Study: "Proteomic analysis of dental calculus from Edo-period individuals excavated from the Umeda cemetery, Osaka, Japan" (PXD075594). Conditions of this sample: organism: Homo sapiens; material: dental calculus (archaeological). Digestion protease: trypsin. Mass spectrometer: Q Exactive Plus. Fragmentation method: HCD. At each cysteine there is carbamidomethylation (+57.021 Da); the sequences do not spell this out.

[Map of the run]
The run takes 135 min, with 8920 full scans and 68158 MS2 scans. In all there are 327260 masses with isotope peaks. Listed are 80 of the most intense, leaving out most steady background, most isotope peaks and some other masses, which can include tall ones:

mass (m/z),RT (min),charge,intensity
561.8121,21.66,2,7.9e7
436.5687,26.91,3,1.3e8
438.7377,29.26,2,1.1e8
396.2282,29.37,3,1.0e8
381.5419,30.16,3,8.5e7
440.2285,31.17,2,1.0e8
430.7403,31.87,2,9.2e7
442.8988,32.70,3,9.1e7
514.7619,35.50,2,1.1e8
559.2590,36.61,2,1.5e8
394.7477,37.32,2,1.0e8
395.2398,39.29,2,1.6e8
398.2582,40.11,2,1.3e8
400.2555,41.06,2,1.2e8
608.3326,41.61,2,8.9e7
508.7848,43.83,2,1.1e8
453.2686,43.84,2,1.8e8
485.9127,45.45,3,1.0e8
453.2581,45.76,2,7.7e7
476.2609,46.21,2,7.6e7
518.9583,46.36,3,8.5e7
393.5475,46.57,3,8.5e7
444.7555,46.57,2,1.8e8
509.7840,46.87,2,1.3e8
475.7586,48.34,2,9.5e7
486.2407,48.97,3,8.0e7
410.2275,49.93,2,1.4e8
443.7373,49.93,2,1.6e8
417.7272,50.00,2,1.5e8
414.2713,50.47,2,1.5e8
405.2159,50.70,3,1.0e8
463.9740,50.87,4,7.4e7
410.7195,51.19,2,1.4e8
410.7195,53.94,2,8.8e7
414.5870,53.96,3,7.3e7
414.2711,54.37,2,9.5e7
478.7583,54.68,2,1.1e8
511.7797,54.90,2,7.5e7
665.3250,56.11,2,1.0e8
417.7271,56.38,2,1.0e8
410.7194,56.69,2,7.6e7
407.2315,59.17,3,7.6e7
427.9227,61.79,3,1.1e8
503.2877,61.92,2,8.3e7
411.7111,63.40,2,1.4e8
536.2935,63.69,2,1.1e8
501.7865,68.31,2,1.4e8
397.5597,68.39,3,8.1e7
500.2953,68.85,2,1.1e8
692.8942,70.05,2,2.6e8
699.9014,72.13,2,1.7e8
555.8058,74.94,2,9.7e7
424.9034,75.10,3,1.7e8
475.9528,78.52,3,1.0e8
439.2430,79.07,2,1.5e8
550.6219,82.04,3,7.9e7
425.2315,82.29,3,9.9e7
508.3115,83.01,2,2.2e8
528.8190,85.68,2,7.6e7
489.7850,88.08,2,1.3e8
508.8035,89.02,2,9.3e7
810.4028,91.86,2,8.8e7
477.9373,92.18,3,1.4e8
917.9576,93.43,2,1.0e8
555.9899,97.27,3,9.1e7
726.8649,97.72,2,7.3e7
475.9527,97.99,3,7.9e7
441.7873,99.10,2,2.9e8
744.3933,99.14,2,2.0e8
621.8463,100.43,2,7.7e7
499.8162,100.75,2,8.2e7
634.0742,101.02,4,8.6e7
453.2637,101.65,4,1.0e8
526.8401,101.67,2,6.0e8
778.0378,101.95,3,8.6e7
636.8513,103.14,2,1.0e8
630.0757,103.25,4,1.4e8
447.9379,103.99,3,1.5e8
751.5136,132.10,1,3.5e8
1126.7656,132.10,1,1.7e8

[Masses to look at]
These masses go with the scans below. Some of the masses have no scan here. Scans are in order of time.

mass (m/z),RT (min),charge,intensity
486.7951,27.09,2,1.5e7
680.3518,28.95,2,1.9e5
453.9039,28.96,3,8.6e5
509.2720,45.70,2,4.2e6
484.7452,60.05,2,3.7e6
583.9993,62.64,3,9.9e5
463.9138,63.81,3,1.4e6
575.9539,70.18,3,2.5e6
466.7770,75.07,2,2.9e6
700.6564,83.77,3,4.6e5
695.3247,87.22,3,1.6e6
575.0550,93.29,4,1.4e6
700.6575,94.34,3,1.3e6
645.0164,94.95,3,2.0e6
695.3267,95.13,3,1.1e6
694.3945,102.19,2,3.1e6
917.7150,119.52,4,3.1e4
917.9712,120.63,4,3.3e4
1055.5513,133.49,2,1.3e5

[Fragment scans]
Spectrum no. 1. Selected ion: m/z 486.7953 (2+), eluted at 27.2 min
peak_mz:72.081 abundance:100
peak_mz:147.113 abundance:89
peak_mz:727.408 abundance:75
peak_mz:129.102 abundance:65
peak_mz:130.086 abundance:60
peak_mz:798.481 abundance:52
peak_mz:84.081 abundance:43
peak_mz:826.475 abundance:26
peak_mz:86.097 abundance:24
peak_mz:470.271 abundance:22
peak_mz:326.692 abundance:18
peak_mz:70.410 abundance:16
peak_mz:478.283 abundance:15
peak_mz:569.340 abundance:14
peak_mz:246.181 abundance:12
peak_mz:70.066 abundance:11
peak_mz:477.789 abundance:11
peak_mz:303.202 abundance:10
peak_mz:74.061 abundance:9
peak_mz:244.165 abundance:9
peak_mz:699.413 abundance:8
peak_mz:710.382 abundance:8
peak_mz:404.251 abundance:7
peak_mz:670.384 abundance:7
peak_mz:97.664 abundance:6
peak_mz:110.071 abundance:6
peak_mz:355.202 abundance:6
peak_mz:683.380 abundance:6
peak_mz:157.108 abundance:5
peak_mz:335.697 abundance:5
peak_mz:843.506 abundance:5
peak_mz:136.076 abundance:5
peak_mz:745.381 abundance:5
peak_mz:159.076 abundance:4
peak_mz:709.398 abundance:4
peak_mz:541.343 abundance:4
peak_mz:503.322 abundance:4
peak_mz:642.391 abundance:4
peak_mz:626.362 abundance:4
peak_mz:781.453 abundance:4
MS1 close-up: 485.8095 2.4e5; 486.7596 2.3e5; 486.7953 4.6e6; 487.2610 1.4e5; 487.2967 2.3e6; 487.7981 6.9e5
What each peak is: 72.081 immonium V, 74.061 immonium T, 84.081 immonium K-NH3, 86.097 immonium L/I, 129.102 y(1)-H2O, 130.086 y(1)-NH3, 147.113 y(1), 159.076 int TG, 246.181 y(2), 303.202 y(3), 326.692 b(6)-H2O^2, 335.697 b(6)^2, 355.202 b(7)-H2O^2, 404.251 y(4), 470.271 b(4), 477.789 parent-H2O^2, 478.283 parent-NH3^2, 503.322 y(5), 541.343 a(5), 569.340 b(5), 642.391 a(6), 670.384 b(6), 699.413 a(7), 709.398 b(7)-H2O, 710.382 b(7)-NH3, 727.408 b(7), 798.481 a(8), 826.475 b(8)
Peptide candidates:
1) RLAEVTGVK (0.99)

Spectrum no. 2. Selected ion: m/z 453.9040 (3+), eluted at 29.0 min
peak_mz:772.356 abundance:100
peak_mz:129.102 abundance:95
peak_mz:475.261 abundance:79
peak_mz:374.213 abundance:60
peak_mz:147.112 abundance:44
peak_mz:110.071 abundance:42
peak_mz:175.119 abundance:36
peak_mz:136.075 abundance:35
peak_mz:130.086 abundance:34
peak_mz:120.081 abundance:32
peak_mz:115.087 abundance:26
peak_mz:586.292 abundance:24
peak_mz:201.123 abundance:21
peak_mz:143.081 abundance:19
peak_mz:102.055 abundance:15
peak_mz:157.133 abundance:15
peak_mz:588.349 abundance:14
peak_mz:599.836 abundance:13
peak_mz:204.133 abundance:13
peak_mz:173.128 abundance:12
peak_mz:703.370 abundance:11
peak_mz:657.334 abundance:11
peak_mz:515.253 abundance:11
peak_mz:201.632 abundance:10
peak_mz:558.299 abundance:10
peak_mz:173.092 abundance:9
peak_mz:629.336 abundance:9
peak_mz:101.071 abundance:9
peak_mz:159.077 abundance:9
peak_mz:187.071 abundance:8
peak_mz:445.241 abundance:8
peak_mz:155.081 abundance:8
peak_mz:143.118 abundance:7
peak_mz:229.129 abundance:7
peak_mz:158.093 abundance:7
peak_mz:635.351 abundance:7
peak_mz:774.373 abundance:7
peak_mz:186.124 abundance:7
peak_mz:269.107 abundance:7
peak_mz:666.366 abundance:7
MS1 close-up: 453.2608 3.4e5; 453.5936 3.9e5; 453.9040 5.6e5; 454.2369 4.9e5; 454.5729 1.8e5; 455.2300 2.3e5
What each peak is: 102.055 immonium E, 115.087 int AA-CO, 143.081 int AA, 155.081 int TA-H2O, 158.093 y(1)-NH3, 159.077 int TG, 173.092 int TA, 175.119 y(1), 187.071 int GE, 229.129 y(2)-NH3, 374.213 y(4), 475.261 y(5), 515.253 b(5), 558.299 a(6), 586.292 b(6), 588.349 y(6), 629.336 a(7), 657.334 b(7), 703.370 y(7), 772.356 b(8)
Peptide candidates:
1) ARGETAADITGAAR (0.99)

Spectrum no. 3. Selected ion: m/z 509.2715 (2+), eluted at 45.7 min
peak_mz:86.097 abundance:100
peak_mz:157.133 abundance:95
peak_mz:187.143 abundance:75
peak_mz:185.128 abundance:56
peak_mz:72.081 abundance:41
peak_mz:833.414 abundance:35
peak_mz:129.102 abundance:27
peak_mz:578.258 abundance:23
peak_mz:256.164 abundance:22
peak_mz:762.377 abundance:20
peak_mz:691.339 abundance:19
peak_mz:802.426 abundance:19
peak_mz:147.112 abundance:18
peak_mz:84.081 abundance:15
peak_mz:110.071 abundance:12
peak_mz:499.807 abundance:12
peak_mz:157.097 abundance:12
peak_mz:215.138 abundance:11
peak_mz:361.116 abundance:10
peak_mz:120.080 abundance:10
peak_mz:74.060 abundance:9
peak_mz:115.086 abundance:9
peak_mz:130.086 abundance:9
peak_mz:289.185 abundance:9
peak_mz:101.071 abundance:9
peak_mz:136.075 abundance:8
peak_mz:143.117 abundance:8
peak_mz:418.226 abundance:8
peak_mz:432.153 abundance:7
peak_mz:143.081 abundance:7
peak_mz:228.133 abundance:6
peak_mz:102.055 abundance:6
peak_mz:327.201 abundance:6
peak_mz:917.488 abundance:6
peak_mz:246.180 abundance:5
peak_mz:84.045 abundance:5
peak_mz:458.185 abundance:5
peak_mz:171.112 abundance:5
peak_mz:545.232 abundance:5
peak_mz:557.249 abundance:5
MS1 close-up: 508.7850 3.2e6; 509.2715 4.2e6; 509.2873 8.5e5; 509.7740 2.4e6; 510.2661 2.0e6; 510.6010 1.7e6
What each peak is: 84.045 immonium E-H2O, 84.081 immonium K-NH3, 86.097 immonium L/I, 102.055 immonium E, 115.086 int AA-CO, 129.102 y(1)-H2O, 130.086 y(1)-NH3, 143.081 int AA, 147.112 y(1), 157.133 a(2), 185.128 b(2), 256.164 b(3), 289.185 y(3), 327.201 b(4), 361.116 int CEA, 418.226 y(4), 432.153 int CEAA, 578.258 y(5), 691.339 y(6), 762.377 y(7), 833.414 y(8)
Peptide candidates:
1) ALAAICEAAK (0.98)

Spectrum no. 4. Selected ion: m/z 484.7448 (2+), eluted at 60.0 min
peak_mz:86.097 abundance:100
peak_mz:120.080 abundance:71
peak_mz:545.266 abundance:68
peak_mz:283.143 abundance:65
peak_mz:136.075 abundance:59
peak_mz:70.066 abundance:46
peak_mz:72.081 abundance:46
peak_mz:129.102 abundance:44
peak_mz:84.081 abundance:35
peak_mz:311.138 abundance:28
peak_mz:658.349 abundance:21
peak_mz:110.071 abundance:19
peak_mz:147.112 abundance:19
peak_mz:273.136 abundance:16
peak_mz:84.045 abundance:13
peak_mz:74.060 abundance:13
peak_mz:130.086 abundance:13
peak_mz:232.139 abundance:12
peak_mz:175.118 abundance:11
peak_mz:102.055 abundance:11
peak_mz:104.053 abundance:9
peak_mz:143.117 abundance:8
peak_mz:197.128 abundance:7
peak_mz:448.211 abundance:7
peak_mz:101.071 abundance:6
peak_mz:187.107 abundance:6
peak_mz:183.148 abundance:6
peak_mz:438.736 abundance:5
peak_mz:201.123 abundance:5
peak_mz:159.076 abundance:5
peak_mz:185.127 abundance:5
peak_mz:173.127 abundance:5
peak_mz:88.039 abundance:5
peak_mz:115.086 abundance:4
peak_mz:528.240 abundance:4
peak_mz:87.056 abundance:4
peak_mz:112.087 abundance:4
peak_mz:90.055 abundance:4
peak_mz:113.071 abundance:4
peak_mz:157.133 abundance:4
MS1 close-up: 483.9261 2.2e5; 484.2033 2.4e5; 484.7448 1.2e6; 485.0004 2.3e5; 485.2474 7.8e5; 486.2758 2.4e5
What each peak is: 70.066 immonium P, 84.045 immonium E-H2O, 86.097 immonium L/I, 102.055 immonium E, 112.087 immonium R-NH3, 120.080 immonium F, 136.075 immonium Y, 175.118 y(1), 232.139 y(2), 273.136 y(5)^2, 283.143 a(2), 311.138 b(2), 448.211 y(4), 528.240 y(5)-NH3, 545.266 y(5), 658.349 y(6)
Peptide candidates:
1) FYLPSEGR (0.98)

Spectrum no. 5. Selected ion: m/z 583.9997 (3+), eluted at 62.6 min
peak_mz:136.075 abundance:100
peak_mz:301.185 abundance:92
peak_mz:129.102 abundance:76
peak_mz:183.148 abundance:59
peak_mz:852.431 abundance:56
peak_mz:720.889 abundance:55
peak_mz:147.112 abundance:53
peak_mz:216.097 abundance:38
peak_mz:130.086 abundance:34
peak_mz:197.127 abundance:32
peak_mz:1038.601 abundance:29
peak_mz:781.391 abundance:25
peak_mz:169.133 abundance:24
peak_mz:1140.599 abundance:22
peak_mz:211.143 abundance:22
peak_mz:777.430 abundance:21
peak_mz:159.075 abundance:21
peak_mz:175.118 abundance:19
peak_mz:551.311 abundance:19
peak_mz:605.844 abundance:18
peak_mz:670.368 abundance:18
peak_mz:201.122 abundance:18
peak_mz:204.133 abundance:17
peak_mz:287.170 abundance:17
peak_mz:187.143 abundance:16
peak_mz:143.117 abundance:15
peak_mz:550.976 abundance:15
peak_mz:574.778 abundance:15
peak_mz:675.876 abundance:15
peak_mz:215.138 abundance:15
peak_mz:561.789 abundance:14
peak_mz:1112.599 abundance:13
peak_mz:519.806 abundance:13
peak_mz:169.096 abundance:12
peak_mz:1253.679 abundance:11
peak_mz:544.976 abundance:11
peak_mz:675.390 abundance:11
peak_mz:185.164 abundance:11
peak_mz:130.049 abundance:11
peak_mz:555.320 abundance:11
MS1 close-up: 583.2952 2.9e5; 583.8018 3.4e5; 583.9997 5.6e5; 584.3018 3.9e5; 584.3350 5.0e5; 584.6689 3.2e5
What each peak is: 129.102 y(1)-H2O, 130.086 y(1)-NH3, 147.112 y(1), 169.133 a(2), 197.127 b(2), 204.133 y(2), 301.185 y(3), 519.806 y(10)^2, 550.976 y(16)^3, 551.311 y(16)^3 isotope, 555.320 y(11)^2, 605.844 y(12)^2, 670.368 y(13)^2, 720.889 y(14)^2, 777.430 y(15)^2, 1038.601 y(10)
Peptide candidates:
1) VPLTETAPSRIGQVPGK (0.99)

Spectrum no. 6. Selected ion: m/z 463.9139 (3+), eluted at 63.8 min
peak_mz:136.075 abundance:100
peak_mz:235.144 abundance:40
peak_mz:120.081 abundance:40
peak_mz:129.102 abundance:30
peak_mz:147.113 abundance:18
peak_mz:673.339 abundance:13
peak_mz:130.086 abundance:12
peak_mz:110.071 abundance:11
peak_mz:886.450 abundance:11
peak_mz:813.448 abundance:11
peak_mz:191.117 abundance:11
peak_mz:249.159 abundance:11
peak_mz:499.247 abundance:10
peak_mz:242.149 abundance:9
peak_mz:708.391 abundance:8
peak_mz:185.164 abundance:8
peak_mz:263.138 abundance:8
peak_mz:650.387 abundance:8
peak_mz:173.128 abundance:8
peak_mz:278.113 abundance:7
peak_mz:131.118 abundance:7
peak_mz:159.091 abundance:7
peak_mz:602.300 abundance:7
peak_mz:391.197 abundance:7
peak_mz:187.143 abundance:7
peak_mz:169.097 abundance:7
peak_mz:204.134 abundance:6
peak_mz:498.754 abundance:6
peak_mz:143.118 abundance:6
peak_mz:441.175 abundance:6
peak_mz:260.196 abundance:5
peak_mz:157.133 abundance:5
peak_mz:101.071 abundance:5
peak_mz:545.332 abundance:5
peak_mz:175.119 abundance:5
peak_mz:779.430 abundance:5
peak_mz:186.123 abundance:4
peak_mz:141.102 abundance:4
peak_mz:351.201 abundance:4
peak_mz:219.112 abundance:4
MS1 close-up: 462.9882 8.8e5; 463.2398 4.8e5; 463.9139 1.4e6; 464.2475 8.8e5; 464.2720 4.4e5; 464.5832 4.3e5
What each peak is: 101.071 immonium Q, 110.071 immonium H, 120.081 immonium F, 129.102 y(1)-H2O, 130.086 y(1)-NH3, 136.075 immonium Y, 147.113 y(1), 186.123 y(2)-H2O, 204.134 y(2), 235.144 a(2), 242.149 int IQ, 263.138 b(2), 351.201 y(3), 499.247 y(9)-NH3^2, 602.300 y(5), 673.339 y(6), 886.450 y(8)
Peptide candidates:
1) YVIQNVAHNFGK (0.99)

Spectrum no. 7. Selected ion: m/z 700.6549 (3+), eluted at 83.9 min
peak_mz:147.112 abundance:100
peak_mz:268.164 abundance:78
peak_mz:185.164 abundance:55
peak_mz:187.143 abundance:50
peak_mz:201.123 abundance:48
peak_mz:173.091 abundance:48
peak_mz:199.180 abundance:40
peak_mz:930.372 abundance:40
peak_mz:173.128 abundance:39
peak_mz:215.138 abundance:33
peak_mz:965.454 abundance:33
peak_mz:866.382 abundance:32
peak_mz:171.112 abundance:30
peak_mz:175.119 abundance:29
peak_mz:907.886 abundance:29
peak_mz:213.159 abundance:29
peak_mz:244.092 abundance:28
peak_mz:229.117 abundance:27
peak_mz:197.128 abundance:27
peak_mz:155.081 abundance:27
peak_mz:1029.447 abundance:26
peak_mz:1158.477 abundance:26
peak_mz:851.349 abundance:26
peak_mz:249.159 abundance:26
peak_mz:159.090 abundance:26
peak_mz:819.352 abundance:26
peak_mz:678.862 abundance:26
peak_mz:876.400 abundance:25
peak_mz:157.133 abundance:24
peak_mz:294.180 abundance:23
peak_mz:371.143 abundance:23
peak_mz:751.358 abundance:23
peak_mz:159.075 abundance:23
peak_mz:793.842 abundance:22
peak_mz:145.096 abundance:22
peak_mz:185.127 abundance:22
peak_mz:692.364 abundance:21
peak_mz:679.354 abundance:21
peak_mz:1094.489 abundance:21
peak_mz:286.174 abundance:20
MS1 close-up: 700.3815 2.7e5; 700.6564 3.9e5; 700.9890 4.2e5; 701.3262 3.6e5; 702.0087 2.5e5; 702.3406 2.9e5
What each peak is: 145.096 a(2), 147.112 y(1), 155.081 b(2)-H2O, 173.091 b(2), 244.092 int DGA, 268.164 b(3)-H2O, 286.174 b(3), 294.180 y(2), 751.358 y(7)-CH4SO, 793.842 y(14)^2, 819.352 y(15)-CH4SO^2, 851.349 y(15)^2, 866.382 y(8)-CH4SO, 907.886 y(16)^2, 930.372 y(8), 965.454 y(9)-CH4SO, 1029.447 y(9), 1094.489 y(10)-CH4SO, 1158.477 y(10)
Peptide candidates:
1) ATLIDGAYHEVDSSEM[Oxidation]AFK (0.50)
2) ATLLDGAYHEVDSSEM[Oxidation]AFK (0.50)
I/L variants: identical fragment masses.

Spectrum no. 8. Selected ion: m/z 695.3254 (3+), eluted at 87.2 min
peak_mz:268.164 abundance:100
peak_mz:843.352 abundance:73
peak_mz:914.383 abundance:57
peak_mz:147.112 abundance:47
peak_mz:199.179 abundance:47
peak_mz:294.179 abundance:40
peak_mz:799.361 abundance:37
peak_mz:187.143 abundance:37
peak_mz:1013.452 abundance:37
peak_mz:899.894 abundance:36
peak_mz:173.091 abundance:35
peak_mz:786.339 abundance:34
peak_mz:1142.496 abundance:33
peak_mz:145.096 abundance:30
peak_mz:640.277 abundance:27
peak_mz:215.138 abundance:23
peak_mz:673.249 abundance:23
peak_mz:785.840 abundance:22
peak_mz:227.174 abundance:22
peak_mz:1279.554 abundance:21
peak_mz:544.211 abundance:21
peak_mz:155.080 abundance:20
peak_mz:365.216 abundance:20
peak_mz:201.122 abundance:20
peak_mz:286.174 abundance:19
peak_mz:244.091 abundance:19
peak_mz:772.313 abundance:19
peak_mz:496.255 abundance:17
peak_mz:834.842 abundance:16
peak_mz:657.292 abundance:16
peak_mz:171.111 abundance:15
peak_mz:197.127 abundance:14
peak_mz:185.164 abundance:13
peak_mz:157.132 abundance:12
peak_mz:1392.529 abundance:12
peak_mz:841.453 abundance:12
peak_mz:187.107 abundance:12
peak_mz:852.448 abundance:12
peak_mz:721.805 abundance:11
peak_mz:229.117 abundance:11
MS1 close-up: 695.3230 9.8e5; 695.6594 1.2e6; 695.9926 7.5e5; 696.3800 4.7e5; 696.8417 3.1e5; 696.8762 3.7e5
What each peak is: 145.096 a(2), 147.112 y(1), 155.080 b(2)-H2O, 173.091 b(2), 187.143 int TL-CO, 197.127 int TL-H2O, 199.179 int LI-CO, 201.122 int ID-CO, 215.138 int TL, 227.174 int LI, 229.117 int ID, 244.091 int DGA, 268.164 b(3)-H2O, 286.174 b(3), 294.179 y(2), 365.216 y(3), 496.255 y(4), 640.277 y(11)^2, 721.805 y(12)^2, 785.840 y(14)^2, 786.339 y(14)^2 isotope, 799.361 y(7), 834.842 y(15)-NH3^2, 843.352 y(15)^2, 899.894 y(16)^2, 914.383 y(8), 1013.452 y(9), 1142.496 y(10), 1279.554 y(11)
Peptide candidates:
1) ATLIDGAYHEVDSSEMAFK (0.50)
2) ATLLDGAYHEVDSSEMAFK (0.50)
I/L variants: identical fragment masses.

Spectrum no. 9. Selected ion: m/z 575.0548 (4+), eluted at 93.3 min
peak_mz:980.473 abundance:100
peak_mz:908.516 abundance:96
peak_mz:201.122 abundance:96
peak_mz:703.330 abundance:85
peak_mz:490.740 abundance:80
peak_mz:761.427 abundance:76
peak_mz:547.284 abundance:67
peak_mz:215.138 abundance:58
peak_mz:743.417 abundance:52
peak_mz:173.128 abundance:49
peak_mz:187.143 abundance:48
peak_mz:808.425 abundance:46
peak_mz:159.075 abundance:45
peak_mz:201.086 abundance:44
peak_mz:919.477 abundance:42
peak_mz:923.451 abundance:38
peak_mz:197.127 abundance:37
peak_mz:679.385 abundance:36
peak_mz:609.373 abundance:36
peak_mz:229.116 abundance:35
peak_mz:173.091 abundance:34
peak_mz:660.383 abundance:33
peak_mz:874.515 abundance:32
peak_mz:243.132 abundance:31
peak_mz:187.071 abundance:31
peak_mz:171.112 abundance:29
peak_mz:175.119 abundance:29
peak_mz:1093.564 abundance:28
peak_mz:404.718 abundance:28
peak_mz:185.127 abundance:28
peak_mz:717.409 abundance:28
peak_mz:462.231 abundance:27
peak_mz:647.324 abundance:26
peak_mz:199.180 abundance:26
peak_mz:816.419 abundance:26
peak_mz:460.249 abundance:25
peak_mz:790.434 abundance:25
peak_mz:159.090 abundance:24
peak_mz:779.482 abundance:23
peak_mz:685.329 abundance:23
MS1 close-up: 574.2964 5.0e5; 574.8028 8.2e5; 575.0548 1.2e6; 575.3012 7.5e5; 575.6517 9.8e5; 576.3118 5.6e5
What each peak is: nothing assigned
Peptide candidates: none found

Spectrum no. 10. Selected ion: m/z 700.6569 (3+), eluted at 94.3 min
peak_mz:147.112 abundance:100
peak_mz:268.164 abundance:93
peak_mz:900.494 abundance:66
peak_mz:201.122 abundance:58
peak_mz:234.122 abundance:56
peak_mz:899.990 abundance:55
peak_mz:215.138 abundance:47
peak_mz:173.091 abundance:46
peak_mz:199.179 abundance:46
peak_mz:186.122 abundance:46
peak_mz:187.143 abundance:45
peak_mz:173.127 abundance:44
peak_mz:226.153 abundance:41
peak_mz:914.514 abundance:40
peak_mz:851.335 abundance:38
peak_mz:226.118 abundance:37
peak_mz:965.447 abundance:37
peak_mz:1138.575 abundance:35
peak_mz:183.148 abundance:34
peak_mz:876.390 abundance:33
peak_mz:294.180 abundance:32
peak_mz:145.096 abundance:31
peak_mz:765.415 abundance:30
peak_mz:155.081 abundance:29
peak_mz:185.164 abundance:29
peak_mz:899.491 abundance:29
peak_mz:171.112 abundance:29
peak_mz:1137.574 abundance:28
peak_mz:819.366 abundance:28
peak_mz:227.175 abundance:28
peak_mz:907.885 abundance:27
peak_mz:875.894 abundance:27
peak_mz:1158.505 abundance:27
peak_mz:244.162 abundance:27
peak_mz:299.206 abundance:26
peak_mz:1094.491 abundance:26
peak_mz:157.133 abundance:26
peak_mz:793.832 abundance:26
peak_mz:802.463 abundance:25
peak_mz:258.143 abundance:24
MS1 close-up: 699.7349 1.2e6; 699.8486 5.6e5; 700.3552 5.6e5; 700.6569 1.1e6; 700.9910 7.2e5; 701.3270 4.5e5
What each peak is: 145.096 a(2), 147.112 y(1), 155.081 b(2)-H2O, 173.091 b(2), 268.164 b(3)-H2O, 294.180 y(2), 793.832 y(14)^2, 851.335 y(15)^2, 875.894 y(16)-CH4SO^2, 876.390 y(16)-CH4SO^2 isotope, 907.885 y(16)^2, 965.447 y(9)-CH4SO, 1094.491 y(10)-CH4SO, 1158.505 y(10)
Peptide candidates:
1) ATLIDGAYHEVDSSEM[Oxidation]AFK (0.45)
2) ATLLDGAYHEVDSSEM[Oxidation]AFK (0.45)
I/L variants: identical fragment masses.

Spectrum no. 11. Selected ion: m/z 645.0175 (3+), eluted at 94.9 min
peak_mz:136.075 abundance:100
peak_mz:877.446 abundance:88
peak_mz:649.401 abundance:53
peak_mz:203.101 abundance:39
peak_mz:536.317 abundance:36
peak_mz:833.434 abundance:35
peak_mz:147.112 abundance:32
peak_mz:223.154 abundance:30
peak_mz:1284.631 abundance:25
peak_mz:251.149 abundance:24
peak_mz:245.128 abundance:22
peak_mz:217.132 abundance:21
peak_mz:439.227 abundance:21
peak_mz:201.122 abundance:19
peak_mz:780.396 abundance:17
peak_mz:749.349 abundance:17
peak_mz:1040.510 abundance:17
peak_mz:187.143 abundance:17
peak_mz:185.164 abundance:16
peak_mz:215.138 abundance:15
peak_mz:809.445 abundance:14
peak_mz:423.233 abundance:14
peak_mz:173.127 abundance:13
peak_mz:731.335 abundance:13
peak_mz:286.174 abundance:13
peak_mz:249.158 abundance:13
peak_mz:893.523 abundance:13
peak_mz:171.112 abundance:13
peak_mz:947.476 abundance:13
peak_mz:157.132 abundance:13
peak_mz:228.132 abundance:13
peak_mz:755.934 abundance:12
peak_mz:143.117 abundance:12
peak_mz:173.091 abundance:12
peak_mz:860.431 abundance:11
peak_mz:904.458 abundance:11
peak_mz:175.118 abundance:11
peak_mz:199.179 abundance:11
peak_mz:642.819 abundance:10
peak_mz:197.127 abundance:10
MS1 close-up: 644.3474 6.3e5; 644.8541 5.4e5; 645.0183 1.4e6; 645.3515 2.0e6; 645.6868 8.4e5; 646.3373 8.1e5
What each peak is: 136.075 immonium Y, 147.112 y(1), 173.091 int TA, 187.143 int IT-CO, 197.127 int IT-H2O, 215.138 int IT, 217.132 int PF-CO, 223.154 a(2), 245.128 int PF, 251.149 b(2), 286.174 int ITA, 423.233 b(4), 439.227 y(7)^2, 536.317 b(5), 642.819 y(10)^2, 649.401 b(6), 780.396 y(6), 833.434 y(14)-NH3^2, 877.446 y(7), 893.523 b(8), 1040.510 y(8), 1284.631 y(10)
Peptide candidates:
1) HITAILPFYPYARQDK (0.99)

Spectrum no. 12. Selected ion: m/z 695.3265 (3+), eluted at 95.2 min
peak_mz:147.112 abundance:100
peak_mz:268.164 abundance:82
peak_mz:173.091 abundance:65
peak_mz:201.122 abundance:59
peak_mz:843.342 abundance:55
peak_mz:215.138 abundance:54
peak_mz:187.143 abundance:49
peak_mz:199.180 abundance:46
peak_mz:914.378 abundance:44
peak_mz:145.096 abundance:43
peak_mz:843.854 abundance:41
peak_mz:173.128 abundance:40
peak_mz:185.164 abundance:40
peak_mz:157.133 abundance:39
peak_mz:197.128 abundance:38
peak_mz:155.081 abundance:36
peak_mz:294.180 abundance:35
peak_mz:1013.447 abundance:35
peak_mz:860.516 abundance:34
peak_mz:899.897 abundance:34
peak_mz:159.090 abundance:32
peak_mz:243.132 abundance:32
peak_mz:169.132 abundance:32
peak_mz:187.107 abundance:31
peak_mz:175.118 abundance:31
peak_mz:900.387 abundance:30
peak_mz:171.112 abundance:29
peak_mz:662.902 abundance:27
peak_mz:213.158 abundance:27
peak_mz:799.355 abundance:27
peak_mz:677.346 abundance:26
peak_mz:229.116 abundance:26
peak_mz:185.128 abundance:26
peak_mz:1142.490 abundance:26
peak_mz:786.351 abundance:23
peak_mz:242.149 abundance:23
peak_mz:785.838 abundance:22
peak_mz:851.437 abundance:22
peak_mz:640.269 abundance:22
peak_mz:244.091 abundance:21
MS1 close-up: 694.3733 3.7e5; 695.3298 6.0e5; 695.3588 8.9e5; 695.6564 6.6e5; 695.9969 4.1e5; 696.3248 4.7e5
What each peak is: 145.096 a(2), 147.112 y(1), 155.081 b(2)-H2O, 173.091 b(2), 244.091 int DGA, 268.164 b(3)-H2O, 294.180 y(2), 640.269 y(11)^2, 785.838 y(14)^2, 799.355 y(7), 843.342 y(15)^2, 899.897 y(16)^2, 914.378 y(8), 1013.447 y(9), 1142.490 y(10)
Peptide candidates:
1) ATLIDGAYHEVDSSEMAFK (0.50)
2) ATLLDGAYHEVDSSEMAFK (0.50)
I/L variants: identical fragment masses.

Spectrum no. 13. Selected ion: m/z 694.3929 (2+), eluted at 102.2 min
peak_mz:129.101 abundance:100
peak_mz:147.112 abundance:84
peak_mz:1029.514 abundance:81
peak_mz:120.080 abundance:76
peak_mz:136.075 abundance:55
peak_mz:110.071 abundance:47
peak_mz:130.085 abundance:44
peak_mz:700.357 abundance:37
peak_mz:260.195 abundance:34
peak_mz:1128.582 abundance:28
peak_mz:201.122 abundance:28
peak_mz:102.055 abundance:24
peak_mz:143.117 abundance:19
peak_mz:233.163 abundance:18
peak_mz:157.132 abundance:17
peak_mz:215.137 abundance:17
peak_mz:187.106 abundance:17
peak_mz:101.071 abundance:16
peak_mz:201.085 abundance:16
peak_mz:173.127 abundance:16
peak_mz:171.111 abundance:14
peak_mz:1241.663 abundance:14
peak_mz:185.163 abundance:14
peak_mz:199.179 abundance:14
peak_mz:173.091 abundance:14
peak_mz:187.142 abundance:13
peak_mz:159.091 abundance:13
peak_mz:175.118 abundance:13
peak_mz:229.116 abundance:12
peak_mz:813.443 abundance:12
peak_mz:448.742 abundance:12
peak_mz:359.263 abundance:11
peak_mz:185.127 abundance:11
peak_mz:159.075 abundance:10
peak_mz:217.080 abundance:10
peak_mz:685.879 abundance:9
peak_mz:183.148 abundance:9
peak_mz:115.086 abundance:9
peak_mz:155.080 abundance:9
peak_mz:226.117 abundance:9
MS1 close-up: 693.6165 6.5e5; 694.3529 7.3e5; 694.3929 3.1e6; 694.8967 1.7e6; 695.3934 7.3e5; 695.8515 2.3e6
What each peak is: 102.055 immonium E, 129.101 y(1)-H2O, 130.085 y(1)-NH3, 147.112 y(1), 260.195 y(2), 359.263 y(3), 448.742 b(8)-H2O^2, 685.879 parent-NH3^2, 700.357 b(6), 813.443 b(7), 1029.514 b(9), 1128.582 b(10), 1241.663 b(11)
Peptide candidates:
1) RVSLEN[Deamidated]LTDVLK (0.85)

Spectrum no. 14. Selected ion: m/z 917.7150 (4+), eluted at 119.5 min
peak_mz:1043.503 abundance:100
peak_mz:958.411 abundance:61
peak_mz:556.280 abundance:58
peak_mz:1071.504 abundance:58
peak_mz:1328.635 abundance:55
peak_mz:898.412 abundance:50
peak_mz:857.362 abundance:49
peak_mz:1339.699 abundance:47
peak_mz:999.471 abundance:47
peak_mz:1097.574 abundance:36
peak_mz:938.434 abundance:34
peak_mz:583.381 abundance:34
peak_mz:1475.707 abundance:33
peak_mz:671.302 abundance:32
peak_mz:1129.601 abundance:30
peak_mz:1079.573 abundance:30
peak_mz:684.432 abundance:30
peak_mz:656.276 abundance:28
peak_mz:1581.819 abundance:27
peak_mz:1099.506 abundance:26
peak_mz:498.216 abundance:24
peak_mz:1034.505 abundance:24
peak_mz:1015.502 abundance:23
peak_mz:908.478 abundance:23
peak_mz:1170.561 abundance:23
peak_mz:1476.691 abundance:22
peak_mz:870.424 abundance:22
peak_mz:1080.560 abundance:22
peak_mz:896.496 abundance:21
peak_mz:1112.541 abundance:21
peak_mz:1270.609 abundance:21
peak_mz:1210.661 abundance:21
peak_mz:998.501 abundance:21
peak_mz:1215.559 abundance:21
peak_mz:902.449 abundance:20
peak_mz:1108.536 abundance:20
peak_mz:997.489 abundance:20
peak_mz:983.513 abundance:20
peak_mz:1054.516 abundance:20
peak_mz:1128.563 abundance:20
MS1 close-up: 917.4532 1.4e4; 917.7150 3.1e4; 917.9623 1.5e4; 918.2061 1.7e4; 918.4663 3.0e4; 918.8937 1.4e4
What each peak is: 498.216 int PLGDD, 556.280 y(6), 583.381 b(5), 671.302 y(7), 684.432 b(6), 857.362 y(9), 896.496 b(8), 938.434 y(19)^2, 958.411 y(10), 1034.505 y(21)-H2O^2, 1043.503 y(21)^2, 1071.504 y(11), 1079.573 b(11)-H2O, 1080.560 b(11)-NH3, 1097.574 b(11), 1099.506 y(22)-NH3^2, 1170.561 y(12), 1210.661 b(12), 1328.635 y(14), 1339.699 b(13), 1475.707 y(15), 1581.819 b(15)
Peptide candidates:
1) KVELITPDGGSIELEPLGDDIFGTVLTGEN[Deamidated]TGGGHK at M+1 (0.90)

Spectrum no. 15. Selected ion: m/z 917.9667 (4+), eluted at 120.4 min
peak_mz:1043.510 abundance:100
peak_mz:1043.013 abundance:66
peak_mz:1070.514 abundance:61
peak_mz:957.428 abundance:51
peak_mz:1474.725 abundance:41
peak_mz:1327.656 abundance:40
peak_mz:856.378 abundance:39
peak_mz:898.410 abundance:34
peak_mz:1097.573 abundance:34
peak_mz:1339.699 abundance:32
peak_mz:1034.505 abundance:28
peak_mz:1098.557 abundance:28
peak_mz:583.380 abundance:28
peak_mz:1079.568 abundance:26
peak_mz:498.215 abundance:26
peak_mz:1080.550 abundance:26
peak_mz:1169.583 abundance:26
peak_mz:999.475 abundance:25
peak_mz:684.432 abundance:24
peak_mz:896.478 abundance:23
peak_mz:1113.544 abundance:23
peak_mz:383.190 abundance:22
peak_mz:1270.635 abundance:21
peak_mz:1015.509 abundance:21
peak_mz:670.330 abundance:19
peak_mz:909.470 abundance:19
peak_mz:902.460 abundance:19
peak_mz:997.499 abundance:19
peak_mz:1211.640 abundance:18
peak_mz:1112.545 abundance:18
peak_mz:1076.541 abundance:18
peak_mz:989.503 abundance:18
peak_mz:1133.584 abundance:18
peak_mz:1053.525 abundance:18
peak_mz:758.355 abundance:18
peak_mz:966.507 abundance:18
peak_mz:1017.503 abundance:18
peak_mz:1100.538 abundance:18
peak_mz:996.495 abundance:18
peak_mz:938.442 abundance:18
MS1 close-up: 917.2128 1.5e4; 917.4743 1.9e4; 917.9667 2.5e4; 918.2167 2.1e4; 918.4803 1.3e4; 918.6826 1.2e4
What each peak is: 383.190 int PLGD, 498.215 int PLGDD, 583.380 b(5), 670.330 y(7), 684.432 b(6), 856.378 y(9), 896.478 b(17)^2, 957.428 y(10), 1034.505 y(21)-NH3^2, 1043.013 y(21)^2, 1043.510 y(21)^2 isotope, 1070.514 y(11), 1079.568 b(11)-H2O, 1080.550 b(11)-NH3, 1097.573 b(11), 1169.583 y(12), 1270.635 y(13), 1327.656 y(14), 1339.699 b(13), 1474.725 y(15)
Peptide candidates:
1) KVELITPDGGSIELEPLGDDIFGTVLTGENTGGGHK at M+3 (0.90)

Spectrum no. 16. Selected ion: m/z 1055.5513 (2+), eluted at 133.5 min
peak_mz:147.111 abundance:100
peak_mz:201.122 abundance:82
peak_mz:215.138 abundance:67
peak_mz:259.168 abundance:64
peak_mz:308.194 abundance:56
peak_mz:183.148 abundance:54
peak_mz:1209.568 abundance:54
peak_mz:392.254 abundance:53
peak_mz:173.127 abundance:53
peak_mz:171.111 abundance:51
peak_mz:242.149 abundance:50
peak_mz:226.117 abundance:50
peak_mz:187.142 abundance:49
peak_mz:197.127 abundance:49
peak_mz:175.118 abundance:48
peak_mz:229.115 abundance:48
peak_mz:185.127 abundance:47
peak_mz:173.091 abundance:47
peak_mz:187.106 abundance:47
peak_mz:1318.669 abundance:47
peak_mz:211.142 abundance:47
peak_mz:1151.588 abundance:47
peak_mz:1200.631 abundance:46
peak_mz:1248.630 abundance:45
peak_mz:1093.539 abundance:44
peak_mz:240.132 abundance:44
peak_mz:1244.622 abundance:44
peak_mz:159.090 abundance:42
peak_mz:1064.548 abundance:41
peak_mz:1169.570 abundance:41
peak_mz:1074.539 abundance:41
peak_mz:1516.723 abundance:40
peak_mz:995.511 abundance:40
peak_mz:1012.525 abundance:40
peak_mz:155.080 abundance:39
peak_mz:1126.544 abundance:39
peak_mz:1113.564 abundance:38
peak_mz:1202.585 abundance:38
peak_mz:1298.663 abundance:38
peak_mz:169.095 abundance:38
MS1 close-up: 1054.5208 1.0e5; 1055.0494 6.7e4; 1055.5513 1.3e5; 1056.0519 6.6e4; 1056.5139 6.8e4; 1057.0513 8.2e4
What each peak is: nothing assigned
Peptide candidates: no peptide assigned

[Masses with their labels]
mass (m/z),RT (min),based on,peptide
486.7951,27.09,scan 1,RLAEVTGVK
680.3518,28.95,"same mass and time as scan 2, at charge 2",ARGETAADITGAAR
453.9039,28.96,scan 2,ARGETAADITGAAR
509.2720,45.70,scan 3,ALAAICEAAK
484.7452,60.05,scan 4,FYLPSEGR
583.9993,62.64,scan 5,VPLTETAPSRIGQVPGK
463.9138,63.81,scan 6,YVIQNVAHNFGK
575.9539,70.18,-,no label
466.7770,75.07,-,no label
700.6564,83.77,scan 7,ATLIDGAYHEVDSSEM[Oxidation]AFK (I or L uncertain)
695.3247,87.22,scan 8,ATLIDGAYHEVDSSEMAFK (I or L uncertain)
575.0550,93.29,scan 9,no label
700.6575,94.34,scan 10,ATLIDGAYHEVDSSEM[Oxidation]AFK (I or L uncertain)
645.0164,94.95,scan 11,HITAILPFYPYARQDK
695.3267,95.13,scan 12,ATLIDGAYHEVDSSEMAFK (I or L uncertain)
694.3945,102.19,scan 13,RVSLEN[Deamidated]LTDVLK
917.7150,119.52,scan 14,KVELITPDGGSIELEPLGDDIFGTVLTGEN[Deamidated]TGGGHK at M+1
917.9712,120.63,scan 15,KVELITPDGGSIELEPLGDDIFGTVLTGENTGGGHK at M+3
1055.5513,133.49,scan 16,no label